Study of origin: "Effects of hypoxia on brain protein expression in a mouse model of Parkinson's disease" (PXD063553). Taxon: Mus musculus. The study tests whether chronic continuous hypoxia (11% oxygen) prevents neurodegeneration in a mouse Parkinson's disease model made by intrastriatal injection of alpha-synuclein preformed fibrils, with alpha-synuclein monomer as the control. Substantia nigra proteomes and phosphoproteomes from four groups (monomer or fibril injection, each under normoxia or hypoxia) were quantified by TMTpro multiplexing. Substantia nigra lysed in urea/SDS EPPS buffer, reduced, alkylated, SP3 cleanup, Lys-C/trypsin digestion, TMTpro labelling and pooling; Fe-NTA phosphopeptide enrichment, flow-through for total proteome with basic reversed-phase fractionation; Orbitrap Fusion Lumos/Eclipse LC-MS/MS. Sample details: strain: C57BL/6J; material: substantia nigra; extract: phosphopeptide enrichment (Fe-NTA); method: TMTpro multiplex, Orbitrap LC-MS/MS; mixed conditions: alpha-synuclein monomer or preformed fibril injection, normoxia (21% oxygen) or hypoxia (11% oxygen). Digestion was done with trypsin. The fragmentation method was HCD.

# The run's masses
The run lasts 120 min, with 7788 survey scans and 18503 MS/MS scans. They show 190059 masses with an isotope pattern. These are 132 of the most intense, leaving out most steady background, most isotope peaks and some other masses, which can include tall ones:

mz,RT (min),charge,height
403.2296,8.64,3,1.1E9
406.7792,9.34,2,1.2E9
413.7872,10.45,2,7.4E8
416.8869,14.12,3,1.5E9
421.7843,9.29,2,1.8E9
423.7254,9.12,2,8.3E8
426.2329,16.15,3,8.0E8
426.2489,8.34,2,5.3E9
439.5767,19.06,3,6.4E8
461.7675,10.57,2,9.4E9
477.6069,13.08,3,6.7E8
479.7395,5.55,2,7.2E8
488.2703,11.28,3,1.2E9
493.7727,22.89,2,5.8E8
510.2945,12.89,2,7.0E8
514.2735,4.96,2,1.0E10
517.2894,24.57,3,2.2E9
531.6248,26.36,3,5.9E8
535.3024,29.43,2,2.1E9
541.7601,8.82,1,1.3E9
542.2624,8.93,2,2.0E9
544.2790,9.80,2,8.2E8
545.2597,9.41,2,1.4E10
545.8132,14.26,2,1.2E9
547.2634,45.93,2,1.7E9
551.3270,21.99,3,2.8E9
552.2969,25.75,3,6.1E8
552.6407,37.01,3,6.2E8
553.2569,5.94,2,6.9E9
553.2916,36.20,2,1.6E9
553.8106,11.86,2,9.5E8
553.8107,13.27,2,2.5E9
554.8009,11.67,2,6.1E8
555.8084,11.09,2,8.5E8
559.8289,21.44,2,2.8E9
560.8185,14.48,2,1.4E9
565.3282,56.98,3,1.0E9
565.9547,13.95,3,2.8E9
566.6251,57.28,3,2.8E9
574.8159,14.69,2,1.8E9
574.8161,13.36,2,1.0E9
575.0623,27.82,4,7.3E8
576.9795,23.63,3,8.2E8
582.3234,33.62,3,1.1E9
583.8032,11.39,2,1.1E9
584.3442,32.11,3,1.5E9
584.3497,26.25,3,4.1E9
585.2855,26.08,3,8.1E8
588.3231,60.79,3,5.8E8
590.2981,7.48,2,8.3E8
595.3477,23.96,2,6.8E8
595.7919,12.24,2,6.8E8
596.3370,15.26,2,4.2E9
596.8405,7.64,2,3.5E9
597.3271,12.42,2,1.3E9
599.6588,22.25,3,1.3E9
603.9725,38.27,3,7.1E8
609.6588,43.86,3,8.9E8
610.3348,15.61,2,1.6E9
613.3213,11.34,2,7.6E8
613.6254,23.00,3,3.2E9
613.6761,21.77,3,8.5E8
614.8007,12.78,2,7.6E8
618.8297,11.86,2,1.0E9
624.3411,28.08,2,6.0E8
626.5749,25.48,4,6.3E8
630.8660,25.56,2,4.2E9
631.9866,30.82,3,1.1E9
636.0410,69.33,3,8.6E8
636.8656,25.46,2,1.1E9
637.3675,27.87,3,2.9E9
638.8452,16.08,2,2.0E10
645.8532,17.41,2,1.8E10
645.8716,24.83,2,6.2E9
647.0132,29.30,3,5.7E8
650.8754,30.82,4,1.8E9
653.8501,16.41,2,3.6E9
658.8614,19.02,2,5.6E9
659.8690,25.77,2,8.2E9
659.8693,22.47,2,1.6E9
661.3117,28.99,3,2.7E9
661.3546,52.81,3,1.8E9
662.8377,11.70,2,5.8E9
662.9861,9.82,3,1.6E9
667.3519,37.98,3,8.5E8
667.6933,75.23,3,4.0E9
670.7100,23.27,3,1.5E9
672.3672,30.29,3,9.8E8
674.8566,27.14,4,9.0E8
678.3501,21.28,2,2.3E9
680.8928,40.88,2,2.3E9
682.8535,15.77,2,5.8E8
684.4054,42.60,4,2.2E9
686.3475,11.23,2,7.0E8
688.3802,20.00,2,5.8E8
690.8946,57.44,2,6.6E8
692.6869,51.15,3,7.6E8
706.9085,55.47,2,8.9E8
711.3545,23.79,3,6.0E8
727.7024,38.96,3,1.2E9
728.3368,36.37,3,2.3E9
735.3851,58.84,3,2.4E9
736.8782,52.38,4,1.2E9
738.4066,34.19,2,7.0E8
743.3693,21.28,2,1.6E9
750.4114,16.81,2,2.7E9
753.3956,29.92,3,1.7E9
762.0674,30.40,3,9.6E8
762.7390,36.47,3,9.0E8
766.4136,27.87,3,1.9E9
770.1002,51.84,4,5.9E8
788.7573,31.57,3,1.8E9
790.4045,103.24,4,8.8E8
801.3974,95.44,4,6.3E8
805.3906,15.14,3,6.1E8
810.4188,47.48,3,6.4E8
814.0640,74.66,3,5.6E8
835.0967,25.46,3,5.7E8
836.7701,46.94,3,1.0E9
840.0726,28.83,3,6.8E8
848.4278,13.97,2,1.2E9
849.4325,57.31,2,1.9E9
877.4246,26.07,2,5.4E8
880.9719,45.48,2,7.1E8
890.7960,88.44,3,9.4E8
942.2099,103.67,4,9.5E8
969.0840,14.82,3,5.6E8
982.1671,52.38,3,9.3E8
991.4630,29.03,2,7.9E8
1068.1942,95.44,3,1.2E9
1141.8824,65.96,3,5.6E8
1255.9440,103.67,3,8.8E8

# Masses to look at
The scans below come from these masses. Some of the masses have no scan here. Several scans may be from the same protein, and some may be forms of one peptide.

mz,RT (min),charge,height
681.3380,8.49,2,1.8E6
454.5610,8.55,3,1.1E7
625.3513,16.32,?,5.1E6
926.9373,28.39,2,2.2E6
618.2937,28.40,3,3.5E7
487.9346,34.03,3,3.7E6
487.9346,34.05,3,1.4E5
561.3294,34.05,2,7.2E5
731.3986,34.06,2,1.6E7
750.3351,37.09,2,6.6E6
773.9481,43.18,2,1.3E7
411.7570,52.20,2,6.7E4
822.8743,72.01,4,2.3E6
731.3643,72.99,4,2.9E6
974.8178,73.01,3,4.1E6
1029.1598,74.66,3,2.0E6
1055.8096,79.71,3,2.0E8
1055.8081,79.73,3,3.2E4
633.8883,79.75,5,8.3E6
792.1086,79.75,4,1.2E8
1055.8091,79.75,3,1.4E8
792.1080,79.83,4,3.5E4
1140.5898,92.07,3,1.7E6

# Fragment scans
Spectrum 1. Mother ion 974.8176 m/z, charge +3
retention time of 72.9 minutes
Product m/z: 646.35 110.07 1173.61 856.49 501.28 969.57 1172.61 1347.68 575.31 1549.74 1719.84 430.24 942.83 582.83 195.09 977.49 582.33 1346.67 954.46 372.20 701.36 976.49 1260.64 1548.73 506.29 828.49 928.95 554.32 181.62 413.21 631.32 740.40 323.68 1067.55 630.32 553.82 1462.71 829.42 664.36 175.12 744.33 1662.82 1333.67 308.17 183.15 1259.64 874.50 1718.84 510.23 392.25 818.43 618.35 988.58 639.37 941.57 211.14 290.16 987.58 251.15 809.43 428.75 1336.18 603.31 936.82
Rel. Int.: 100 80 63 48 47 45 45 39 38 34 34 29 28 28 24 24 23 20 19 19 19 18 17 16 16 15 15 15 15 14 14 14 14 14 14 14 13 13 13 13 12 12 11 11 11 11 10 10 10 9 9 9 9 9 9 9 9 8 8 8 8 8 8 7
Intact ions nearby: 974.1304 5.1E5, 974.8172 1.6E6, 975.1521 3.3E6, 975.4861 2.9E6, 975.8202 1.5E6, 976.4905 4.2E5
Rank 1: [TMTpro]-SNS[Phospho]APLIHGLSDSSPVFQAEAPSAR
Estimated confidence: high, 99%
Not ruled out: none found
Annotation: 110.07 -> H immonium | 175.12 -> y1 | 183.15 -> internal PL-CO | 195.09 -> internal HG | 211.14 -> internal PL | 251.15 -> internal IH | 308.17 -> internal IHG | 392.25 -> b1 | 413.21 -> y4-NH3 | 430.24 -> y4 | 501.28 -> y5 | 506.29 -> b2 | 553.82 -> b8-H3PO4^2 | 554.32 -> b8-H3PO4^2 13C | 575.31 -> b3-H3PO4 | 582.33 -> b9-H3PO4^2 | 582.83 -> b9-H3PO4^2 13C | 630.32 -> y6 | 631.32 -> b9^2 | 646.35 -> b4-H3PO4 | 701.36 -> y7 | 744.33 -> b4 | 829.42 -> y8 | 856.49 -> b6-H3PO4 | 954.46 -> b6 | 969.57 -> b7-H3PO4 | 976.49 -> y9 | 1067.55 -> b7 | 1172.61 -> y11 | 1173.61 -> y11 13C | 1259.64 -> y12 | 1260.64 -> y12 13C | 1346.67 -> y13 | 1548.73 -> y15 | 1718.84 -> y17

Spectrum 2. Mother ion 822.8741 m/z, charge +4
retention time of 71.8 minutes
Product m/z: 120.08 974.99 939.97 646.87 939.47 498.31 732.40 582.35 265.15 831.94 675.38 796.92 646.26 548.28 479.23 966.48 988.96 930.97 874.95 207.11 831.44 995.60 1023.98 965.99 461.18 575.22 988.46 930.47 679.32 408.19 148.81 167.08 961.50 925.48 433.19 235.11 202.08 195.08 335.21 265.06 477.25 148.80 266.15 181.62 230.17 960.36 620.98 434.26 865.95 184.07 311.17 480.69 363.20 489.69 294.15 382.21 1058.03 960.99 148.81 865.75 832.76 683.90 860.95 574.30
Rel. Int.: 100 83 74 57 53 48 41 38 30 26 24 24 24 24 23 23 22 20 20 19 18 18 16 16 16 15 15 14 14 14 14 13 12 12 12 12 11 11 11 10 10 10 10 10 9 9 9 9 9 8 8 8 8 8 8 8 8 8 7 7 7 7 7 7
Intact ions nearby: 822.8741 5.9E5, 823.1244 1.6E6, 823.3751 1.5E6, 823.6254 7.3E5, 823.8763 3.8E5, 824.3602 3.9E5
Rank 1: [TMTpro]-EK[TMTpro]EPAEGNES[Phospho]SEAPS[Phospho]PVNAMNSFV
Estimated confidence: low, 50%
Not ruled out: [TMTpro]-EK[TMTpro]EPAEGNES[Phospho]SEAPSPVNAMNS[Phospho]FV, very low, 35%; [TMTpro]-EK[TMTpro]EPAEGNESS[Phospho]EAPS[Phospho]PVNAMNSFV, very low, 5%
The peaks do not settle the modification site.
Annotation, taking the likeliest candidate: 120.08 -> F immonium | 184.07 -> internal NS-H2O | 202.08 -> internal NS | 207.11 -> internal SF-CO | 235.11 -> internal SF | 265.06 -> internal PS[Phospho] | 265.15 -> y2 | 311.17 -> internal PVN | 382.21 -> internal PVNA | 434.26 -> b1 | 461.18 -> internal PS[Phospho]PV | 498.31 -> b3^2 | 575.22 -> internal PS[Phospho]PVN | 582.35 -> b5^2 | 646.26 -> internal PS[Phospho]PVNA | 646.87 -> b6^2 | 675.38 -> b7^2 | 732.40 -> b8^2 | 796.92 -> b9^2 | 831.44 -> b10-H3PO4^2 | 831.94 -> b10-H3PO4^2 13C | 874.95 -> b11-H3PO4^2 | 939.47 -> b12-H3PO4^2 | 939.97 -> b12-H3PO4^2 13C | 974.99 -> b13-H3PO4^2 | 988.46 -> b12^2 | 988.96 -> b12^2 13C | 995.60 -> b3 | 1023.98 -> b13^2

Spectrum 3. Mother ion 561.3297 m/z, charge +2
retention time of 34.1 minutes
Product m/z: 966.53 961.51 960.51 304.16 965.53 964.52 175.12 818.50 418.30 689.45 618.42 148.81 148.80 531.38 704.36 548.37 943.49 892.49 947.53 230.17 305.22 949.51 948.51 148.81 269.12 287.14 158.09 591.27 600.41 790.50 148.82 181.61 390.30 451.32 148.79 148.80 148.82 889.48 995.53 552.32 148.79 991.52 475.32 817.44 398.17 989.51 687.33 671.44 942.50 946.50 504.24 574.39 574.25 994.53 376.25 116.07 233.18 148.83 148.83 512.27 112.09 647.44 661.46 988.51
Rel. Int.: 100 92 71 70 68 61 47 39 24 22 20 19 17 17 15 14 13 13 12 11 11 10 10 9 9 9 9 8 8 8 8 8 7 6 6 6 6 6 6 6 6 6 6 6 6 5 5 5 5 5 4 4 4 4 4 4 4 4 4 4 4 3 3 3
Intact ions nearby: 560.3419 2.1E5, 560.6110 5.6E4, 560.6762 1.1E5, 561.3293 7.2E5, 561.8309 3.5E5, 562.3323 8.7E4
Rank 1: [TMTpro]-LLSAEER
Estimated confidence: high, 99%
Not ruled out: none found
Annotation: 112.09 -> R-NH3 immonium | 158.09 -> y1-NH3 | 175.12 -> y1 | 287.14 -> y2-NH3 | 304.16 -> y2 | 305.22 -> tag ion | 390.30 -> a1 | 418.30 -> b1 | 504.24 -> y4 | 531.38 -> b2 | 552.32 -> prec-H2O^2 | 574.25 -> y5-NH3 | 591.27 -> y5 | 600.41 -> b3-H2O | 618.42 -> b3 | 661.46 -> a4 | 671.44 -> b4-H2O | 687.33 -> y6-NH3 | 689.45 -> b4 | 704.36 -> y6 | 790.50 -> a5 | 818.50 -> b5 | 947.53 -> b6

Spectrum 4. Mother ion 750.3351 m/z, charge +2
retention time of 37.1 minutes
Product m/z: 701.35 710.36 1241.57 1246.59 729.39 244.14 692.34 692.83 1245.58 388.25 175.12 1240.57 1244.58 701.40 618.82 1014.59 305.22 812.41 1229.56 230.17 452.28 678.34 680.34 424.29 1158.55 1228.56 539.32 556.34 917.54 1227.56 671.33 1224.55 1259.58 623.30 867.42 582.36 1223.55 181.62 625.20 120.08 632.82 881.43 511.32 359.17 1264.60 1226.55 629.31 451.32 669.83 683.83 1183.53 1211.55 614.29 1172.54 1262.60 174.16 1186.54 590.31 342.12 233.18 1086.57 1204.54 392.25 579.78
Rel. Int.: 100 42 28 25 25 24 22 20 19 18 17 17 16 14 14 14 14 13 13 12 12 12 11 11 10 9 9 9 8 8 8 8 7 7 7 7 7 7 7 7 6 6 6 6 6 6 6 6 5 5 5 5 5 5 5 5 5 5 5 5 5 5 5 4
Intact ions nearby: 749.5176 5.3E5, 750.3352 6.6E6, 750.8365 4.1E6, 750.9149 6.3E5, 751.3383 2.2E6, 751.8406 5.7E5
Rank 1: not identified

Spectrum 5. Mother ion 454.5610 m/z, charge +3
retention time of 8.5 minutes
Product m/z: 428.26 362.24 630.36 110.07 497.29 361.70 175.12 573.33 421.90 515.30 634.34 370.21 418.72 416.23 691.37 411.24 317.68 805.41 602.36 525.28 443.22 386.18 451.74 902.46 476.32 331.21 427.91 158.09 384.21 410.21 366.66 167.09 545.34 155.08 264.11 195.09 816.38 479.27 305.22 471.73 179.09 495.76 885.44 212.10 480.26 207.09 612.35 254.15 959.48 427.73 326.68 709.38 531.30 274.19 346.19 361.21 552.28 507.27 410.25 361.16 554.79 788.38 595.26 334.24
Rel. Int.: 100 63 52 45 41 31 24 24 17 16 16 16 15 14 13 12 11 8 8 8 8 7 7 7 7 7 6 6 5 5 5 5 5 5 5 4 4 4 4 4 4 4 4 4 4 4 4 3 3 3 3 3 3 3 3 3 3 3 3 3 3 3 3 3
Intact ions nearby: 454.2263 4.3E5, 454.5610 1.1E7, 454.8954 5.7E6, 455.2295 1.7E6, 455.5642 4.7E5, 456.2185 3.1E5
Rank 1: [TMTpro]-GPNGHS[Phospho]PGVR
Estimated confidence: high, 99%
Not ruled out: none found
Annotation: 110.07 -> H immonium | 155.08 -> internal PG | 158.09 -> y1-NH3 | 167.09 -> internal GH-CO | 175.12 -> y1 | 195.09 -> internal GH | 212.10 -> internal PN | 254.15 -> internal PGV | 274.19 -> y2 | 305.22 -> tag ion | 317.68 -> y6-H3PO4^2 | 331.21 -> y3 | 334.24 -> a1 | 346.19 -> y7-H3PO4^2 | 362.24 -> b1 | 366.66 -> y6^2 | 384.21 -> b5^2 | 410.25 -> y4-H2O | 411.24 -> y4-NH3 | 418.72 -> b6-H3PO4^2 | 421.90 -> prec-H3PO4^3 | 428.26 -> y4 | 451.74 -> y9-H3PO4^2 | 495.76 -> b8-H3PO4^2 | 497.29 -> y5-H3PO4 | 545.34 -> a3 | 573.33 -> b3 | 595.26 -> y5 | 602.36 -> a4 | 612.35 -> b4-H2O | 630.36 -> b4 | 634.34 -> y6-H3PO4 | 691.37 -> y7-H3PO4 | 805.41 -> y8-H3PO4 | 902.46 -> y9-H3PO4

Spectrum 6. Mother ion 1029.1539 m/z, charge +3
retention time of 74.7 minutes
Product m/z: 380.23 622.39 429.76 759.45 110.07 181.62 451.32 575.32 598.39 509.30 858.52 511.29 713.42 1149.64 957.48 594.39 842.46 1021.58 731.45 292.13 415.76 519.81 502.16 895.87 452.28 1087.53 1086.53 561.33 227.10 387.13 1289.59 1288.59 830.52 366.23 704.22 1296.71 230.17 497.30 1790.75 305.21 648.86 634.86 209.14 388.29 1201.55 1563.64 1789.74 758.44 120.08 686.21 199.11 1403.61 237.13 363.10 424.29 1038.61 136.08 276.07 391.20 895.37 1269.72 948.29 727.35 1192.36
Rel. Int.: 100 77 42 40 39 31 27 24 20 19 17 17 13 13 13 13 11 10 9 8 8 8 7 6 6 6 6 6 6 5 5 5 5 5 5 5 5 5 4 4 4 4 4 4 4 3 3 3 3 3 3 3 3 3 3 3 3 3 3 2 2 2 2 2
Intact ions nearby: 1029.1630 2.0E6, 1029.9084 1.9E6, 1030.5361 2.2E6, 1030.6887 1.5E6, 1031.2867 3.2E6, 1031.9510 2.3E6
Rank 1: [TMTpro]-FGIHVYQFPEC[Carbamidomethyl]DSDEDEDFK[TMTpro]
Estimated confidence: high, 99%
Not ruled out: none found
Annotation: 110.07 -> H immonium | 120.08 -> F immonium | 136.08 -> Y immonium | 199.11 -> internal PE-CO | 209.14 -> internal HV-CO | 227.10 -> internal PE | 237.13 -> internal HV | 276.07 -> internal C[Carbamidomethyl]D | 292.13 -> internal YQ | 305.21 -> tag ion | 363.10 -> internal C[Carbamidomethyl]DS | 380.23 -> b4^2 | 387.13 -> internal PEC[Carbamidomethyl] | 391.20 -> internal VYQ | 424.29 -> a1 | 429.76 -> b5^2 | 451.32 -> y1 | 452.28 -> b1 | 502.16 -> internal PEC[Carbamidomethyl]D | 509.30 -> b2 | 511.29 -> b6^2 | 575.32 -> b7^2 | 594.39 -> a3 | 598.39 -> y2 | 622.39 -> b3 | 648.86 -> b8^2 | 704.22 -> internal PEC[Carbamidomethyl]DSD | 713.42 -> y3 | 731.45 -> a4 | 759.45 -> b4 | 830.52 -> a5 | 842.46 -> y4 | 858.52 -> b5 | 895.37 -> y12^2 | 957.48 -> y5 | 1021.58 -> b6 | 1086.53 -> y6 | 1087.53 -> y6 13C | 1149.64 -> b7 | 1201.55 -> y7 | 1288.59 -> y8 | 1289.59 -> y8 13C | 1296.71 -> b8 | 1403.61 -> y9 | 1563.64 -> y10 | 1789.74 -> y12 | 1790.75 -> y12 13C

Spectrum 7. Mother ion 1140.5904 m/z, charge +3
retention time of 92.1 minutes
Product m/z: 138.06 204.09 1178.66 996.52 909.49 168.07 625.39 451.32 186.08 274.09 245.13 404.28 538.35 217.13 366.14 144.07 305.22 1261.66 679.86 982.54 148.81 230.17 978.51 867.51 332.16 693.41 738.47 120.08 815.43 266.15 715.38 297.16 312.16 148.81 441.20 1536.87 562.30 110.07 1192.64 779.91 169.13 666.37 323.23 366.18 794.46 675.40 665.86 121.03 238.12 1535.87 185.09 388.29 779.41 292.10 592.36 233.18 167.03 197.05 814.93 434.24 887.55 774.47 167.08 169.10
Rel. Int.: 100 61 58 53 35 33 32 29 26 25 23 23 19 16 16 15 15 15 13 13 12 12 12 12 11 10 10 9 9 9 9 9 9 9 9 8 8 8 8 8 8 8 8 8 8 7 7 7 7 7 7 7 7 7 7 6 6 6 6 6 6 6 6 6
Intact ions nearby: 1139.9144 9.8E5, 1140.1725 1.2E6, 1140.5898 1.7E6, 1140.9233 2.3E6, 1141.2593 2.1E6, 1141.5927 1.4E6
Rank 1: [TMTpro]-VSTTTDSPVS[Phospho]PAQAASPFIPVDELSSK[TMTpro]
Estimated confidence: high, 99%
Not ruled out: none found
Annotation: 120.08 -> F immonium | 297.16 -> internal PAQ | 305.22 -> tag ion | 312.16 -> internal PVD | 332.16 -> internal SPF | 404.28 -> b1 | 441.20 -> internal PVDE | 451.32 -> y1 | 538.35 -> y2 | 592.36 -> b3 | 625.39 -> y3 | 675.40 -> b4-H2O | 693.41 -> b4 | 738.47 -> y4 | 794.46 -> b5 | 867.51 -> y5 | 909.49 -> b6 | 978.51 -> b7-H2O | 982.54 -> y6 | 996.52 -> b7 | 1178.66 -> y8 | 1192.64 -> b9 | 1261.66 -> b10-H3PO4 | 1535.87 -> y11 | 1536.87 -> y11 13C

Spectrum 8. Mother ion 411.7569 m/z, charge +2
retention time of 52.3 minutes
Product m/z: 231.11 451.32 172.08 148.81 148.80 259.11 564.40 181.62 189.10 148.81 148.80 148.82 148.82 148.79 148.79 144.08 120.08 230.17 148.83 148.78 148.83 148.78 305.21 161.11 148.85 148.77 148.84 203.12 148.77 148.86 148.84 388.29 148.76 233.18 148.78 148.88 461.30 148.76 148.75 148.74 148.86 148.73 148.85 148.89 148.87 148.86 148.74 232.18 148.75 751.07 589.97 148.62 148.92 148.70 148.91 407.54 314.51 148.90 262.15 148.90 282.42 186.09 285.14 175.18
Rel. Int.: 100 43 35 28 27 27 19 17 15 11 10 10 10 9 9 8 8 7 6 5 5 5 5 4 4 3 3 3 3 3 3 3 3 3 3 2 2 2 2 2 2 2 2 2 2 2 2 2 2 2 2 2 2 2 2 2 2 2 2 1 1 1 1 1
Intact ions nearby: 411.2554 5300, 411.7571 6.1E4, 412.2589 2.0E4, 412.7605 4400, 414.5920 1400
Rank 1: no confident match

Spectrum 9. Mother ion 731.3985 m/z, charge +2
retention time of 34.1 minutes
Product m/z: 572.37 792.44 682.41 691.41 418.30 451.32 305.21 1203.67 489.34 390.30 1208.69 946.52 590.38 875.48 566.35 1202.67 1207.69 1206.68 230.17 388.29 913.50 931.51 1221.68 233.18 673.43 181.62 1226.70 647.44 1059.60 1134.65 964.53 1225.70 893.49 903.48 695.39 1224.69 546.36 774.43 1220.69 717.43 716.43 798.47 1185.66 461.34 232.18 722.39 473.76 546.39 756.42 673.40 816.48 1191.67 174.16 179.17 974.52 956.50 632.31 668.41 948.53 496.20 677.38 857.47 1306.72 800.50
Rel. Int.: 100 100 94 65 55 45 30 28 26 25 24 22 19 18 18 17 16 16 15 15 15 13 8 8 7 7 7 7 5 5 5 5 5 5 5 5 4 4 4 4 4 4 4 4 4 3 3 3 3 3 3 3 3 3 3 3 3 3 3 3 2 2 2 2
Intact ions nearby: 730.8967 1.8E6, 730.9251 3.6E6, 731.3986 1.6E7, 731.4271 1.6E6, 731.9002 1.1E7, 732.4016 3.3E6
Rank 1: [TMTpro]-LAT[Phospho]PEDK[TMTpro]
Estimated confidence: high, 99%
Not ruled out: none found
Annotation: 305.21 -> tag ion | 390.30 -> a1 | 418.30 -> b1 | 451.32 -> y1 | 461.34 -> a2 | 473.76 -> y6-H3PO4^2 | 489.34 -> b2 | 566.35 -> y2 | 572.37 -> b3-H3PO4 | 677.38 -> y3-H2O | 682.41 -> prec-H3PO4^2 | 695.39 -> y3 | 722.39 -> prec-H2O^2 | 774.43 -> y4-H2O | 792.44 -> y4 | 798.47 -> b5-H3PO4 | 875.48 -> y5-H3PO4 | 913.50 -> b6-H3PO4 | 946.52 -> y6-H3PO4

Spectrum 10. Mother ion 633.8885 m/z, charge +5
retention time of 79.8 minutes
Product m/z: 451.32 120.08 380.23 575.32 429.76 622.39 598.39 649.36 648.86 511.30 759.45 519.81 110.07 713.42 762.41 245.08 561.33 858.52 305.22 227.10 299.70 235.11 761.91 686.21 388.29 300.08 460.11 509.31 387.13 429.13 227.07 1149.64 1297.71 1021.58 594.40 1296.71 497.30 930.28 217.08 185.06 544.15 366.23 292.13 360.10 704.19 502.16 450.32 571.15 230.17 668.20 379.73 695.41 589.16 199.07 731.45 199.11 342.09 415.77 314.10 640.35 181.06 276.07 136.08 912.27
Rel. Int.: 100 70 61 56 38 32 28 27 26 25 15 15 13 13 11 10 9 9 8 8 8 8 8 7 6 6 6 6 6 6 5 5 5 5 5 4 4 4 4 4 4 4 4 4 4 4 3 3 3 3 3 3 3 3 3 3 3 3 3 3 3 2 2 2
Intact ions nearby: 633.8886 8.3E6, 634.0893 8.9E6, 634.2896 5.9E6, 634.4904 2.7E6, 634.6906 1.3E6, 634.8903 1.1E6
Against scan 6, the neutral mass is about 79.97 Da heavier. The peaks in common include scan 6's b6^2, b7, b7^2, b8, b8^2, y1, y2 and y3.
Rank 1: [TMTpro]-FGIHVYQFPEC[Carbamidomethyl]DS[Phospho]DEDEDFK[TMTpro]
Estimated confidence: high, 99%
Not ruled out: none found
Annotation: 110.07 -> H immonium | 120.08 -> F immonium | 136.08 -> Y immonium | 199.11 -> internal PE-CO | 217.08 -> internal DE-CO | 227.07 -> internal DE-H2O | 227.10 -> internal PE | 245.08 -> internal DE | 276.07 -> internal C[Carbamidomethyl]D | 292.13 -> internal YQ | 299.70 -> y2^2 | 305.22 -> tag ion | 342.09 -> internal DED-H2O | 360.10 -> internal DED | 380.23 -> b4^2 | 387.13 -> internal PEC[Carbamidomethyl] | 429.76 -> b5^2 | 451.32 -> y1 | 502.16 -> internal PEC[Carbamidomethyl]D | 509.31 -> b2 | 511.30 -> b6^2 | 575.32 -> b7^2 | 594.40 -> a3 | 598.39 -> y2 | 622.39 -> b3 | 640.35 -> b8-NH3^2 | 648.86 -> b8^2 | 649.36 -> b8^2 13C | 695.41 -> y3-H2O | 713.42 -> y3 | 731.45 -> a4 | 759.45 -> b4 | 761.91 -> b10^2 | 762.41 -> b10^2 13C | 858.52 -> b5 | 1021.58 -> b6 | 1149.64 -> b7 | 1296.71 -> b8 | 1297.71 -> b8 13C

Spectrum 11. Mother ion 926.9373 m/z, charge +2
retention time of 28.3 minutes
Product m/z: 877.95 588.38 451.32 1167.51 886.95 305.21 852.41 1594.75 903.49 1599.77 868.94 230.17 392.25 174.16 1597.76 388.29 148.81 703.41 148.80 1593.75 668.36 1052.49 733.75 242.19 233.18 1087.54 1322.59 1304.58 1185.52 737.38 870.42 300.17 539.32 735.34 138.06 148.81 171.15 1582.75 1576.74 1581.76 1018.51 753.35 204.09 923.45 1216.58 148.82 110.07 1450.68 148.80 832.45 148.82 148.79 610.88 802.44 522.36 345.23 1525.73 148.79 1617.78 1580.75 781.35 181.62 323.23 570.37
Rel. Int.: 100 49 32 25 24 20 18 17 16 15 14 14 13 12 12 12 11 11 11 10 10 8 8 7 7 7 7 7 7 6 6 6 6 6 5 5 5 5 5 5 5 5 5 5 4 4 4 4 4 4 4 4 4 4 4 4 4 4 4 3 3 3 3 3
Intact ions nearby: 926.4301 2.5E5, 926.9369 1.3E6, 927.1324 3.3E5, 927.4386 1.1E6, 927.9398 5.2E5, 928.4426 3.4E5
Rank 1: [TMTpro]-SFES[Phospho]DAEDHK[TMTpro]
Estimated confidence: high, 99%
Not ruled out: none found
Annotation: 110.07 -> H immonium | 305.21 -> tag ion | 392.25 -> b1 | 451.32 -> y1 | 539.32 -> b2 | 570.37 -> y2-H2O | 588.38 -> y2 | 668.36 -> b3 | 703.41 -> y3 | 737.38 -> b4-H3PO4 | 832.45 -> y4 | 852.41 -> b5-H3PO4 | 877.95 -> prec-H3PO4^2 | 903.49 -> y5 | 923.45 -> b6-H3PO4 | 1018.51 -> y6 | 1052.49 -> b7-H3PO4 | 1087.54 -> y7-H3PO4 | 1167.51 -> b8-H3PO4 | 1185.52 -> y7 | 1216.58 -> y8-H3PO4 | 1304.58 -> b9-H3PO4

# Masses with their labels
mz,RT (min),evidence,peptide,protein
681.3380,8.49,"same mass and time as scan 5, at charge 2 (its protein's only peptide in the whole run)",[TMTpro]-GPNGHS[Phospho]PGVR,Zfyve1 (rests on one peptide)
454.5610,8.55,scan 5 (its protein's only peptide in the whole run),[TMTpro]-GPNGHS[Phospho]PGVR,Zfyve1 (rests on one peptide)
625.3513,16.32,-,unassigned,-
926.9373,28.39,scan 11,[TMTpro]-SFES[Phospho]DAEDHK[TMTpro],Nrcam
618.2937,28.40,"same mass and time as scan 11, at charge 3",[TMTpro]-SFES[Phospho]DAEDHK[TMTpro],Nrcam
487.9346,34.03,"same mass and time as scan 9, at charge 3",[TMTpro]-LAT[Phospho]PEDK[TMTpro],Septin5 (or a close relative)
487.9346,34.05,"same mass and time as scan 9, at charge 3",[TMTpro]-LAT[Phospho]PEDK[TMTpro],Septin5 (or a close relative)
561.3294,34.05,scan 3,[TMTpro]-LLSAEER,Septin5 (or a close relative)
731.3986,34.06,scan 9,[TMTpro]-LAT[Phospho]PEDK[TMTpro],Septin5 (or a close relative)
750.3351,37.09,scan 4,unassigned,-
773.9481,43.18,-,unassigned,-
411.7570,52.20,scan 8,unassigned,-
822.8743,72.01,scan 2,[TMTpro]-EK[TMTpro]EPAEGNES[Phospho]SEAPS[Phospho]PVNAMNSFV (site uncertain),Nrcam (or a close relative)
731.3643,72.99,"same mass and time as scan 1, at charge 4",[TMTpro]-SNS[Phospho]APLIHGLSDSSPVFQAEAPSAR,Pabir1
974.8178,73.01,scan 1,[TMTpro]-SNS[Phospho]APLIHGLSDSSPVFQAEAPSAR,Pabir1
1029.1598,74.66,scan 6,[TMTpro]-FGIHVYQFPEC[Carbamidomethyl]DSDEDEDFK[TMTpro],Septin5
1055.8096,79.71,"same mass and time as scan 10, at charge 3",[TMTpro]-FGIHVYQFPEC[Carbamidomethyl]DS[Phospho]DEDEDFK[TMTpro],Septin5
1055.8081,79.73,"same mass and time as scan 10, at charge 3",[TMTpro]-FGIHVYQFPEC[Carbamidomethyl]DS[Phospho]DEDEDFK[TMTpro],Septin5
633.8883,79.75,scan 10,[TMTpro]-FGIHVYQFPEC[Carbamidomethyl]DS[Phospho]DEDEDFK[TMTpro],Septin5
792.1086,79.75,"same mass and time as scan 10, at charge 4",[TMTpro]-FGIHVYQFPEC[Carbamidomethyl]DS[Phospho]DEDEDFK[TMTpro],Septin5
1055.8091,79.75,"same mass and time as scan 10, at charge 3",[TMTpro]-FGIHVYQFPEC[Carbamidomethyl]DS[Phospho]DEDEDFK[TMTpro],Septin5
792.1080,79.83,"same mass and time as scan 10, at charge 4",[TMTpro]-FGIHVYQFPEC[Carbamidomethyl]DS[Phospho]DEDEDFK[TMTpro],Septin5
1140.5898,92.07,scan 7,[TMTpro]-VSTTTDSPVS[Phospho]PAQAASPFIPVDELSSK[TMTpro],Pabir1

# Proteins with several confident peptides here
- Scans 1 and 7: 2 peptides of P2R1A-PPP2R2A-interacting phosphatase regulator 1 (Pabir1, Q9DB52). These scans cover residues 32-56 and 258-284 of its 284 residues.
- Scans 2 and 11: 2 peptides of Isoform 3 of Neuronal cell adhesion molecule (Nrcam, Q810U4-3). These scans cover residues 1179-1188 and 1237-1260 of its 1260 residues. 1 of the peptides could also come from a close relative.
- Scans 3, 6, 9 and 10: 3 peptides of Septin-5 (Septin5, Q9Z2Q6). These scans cover residues 11-17, 75-81 and 213-232 of its 369 residues. 2 of the peptides could also come from a close relative.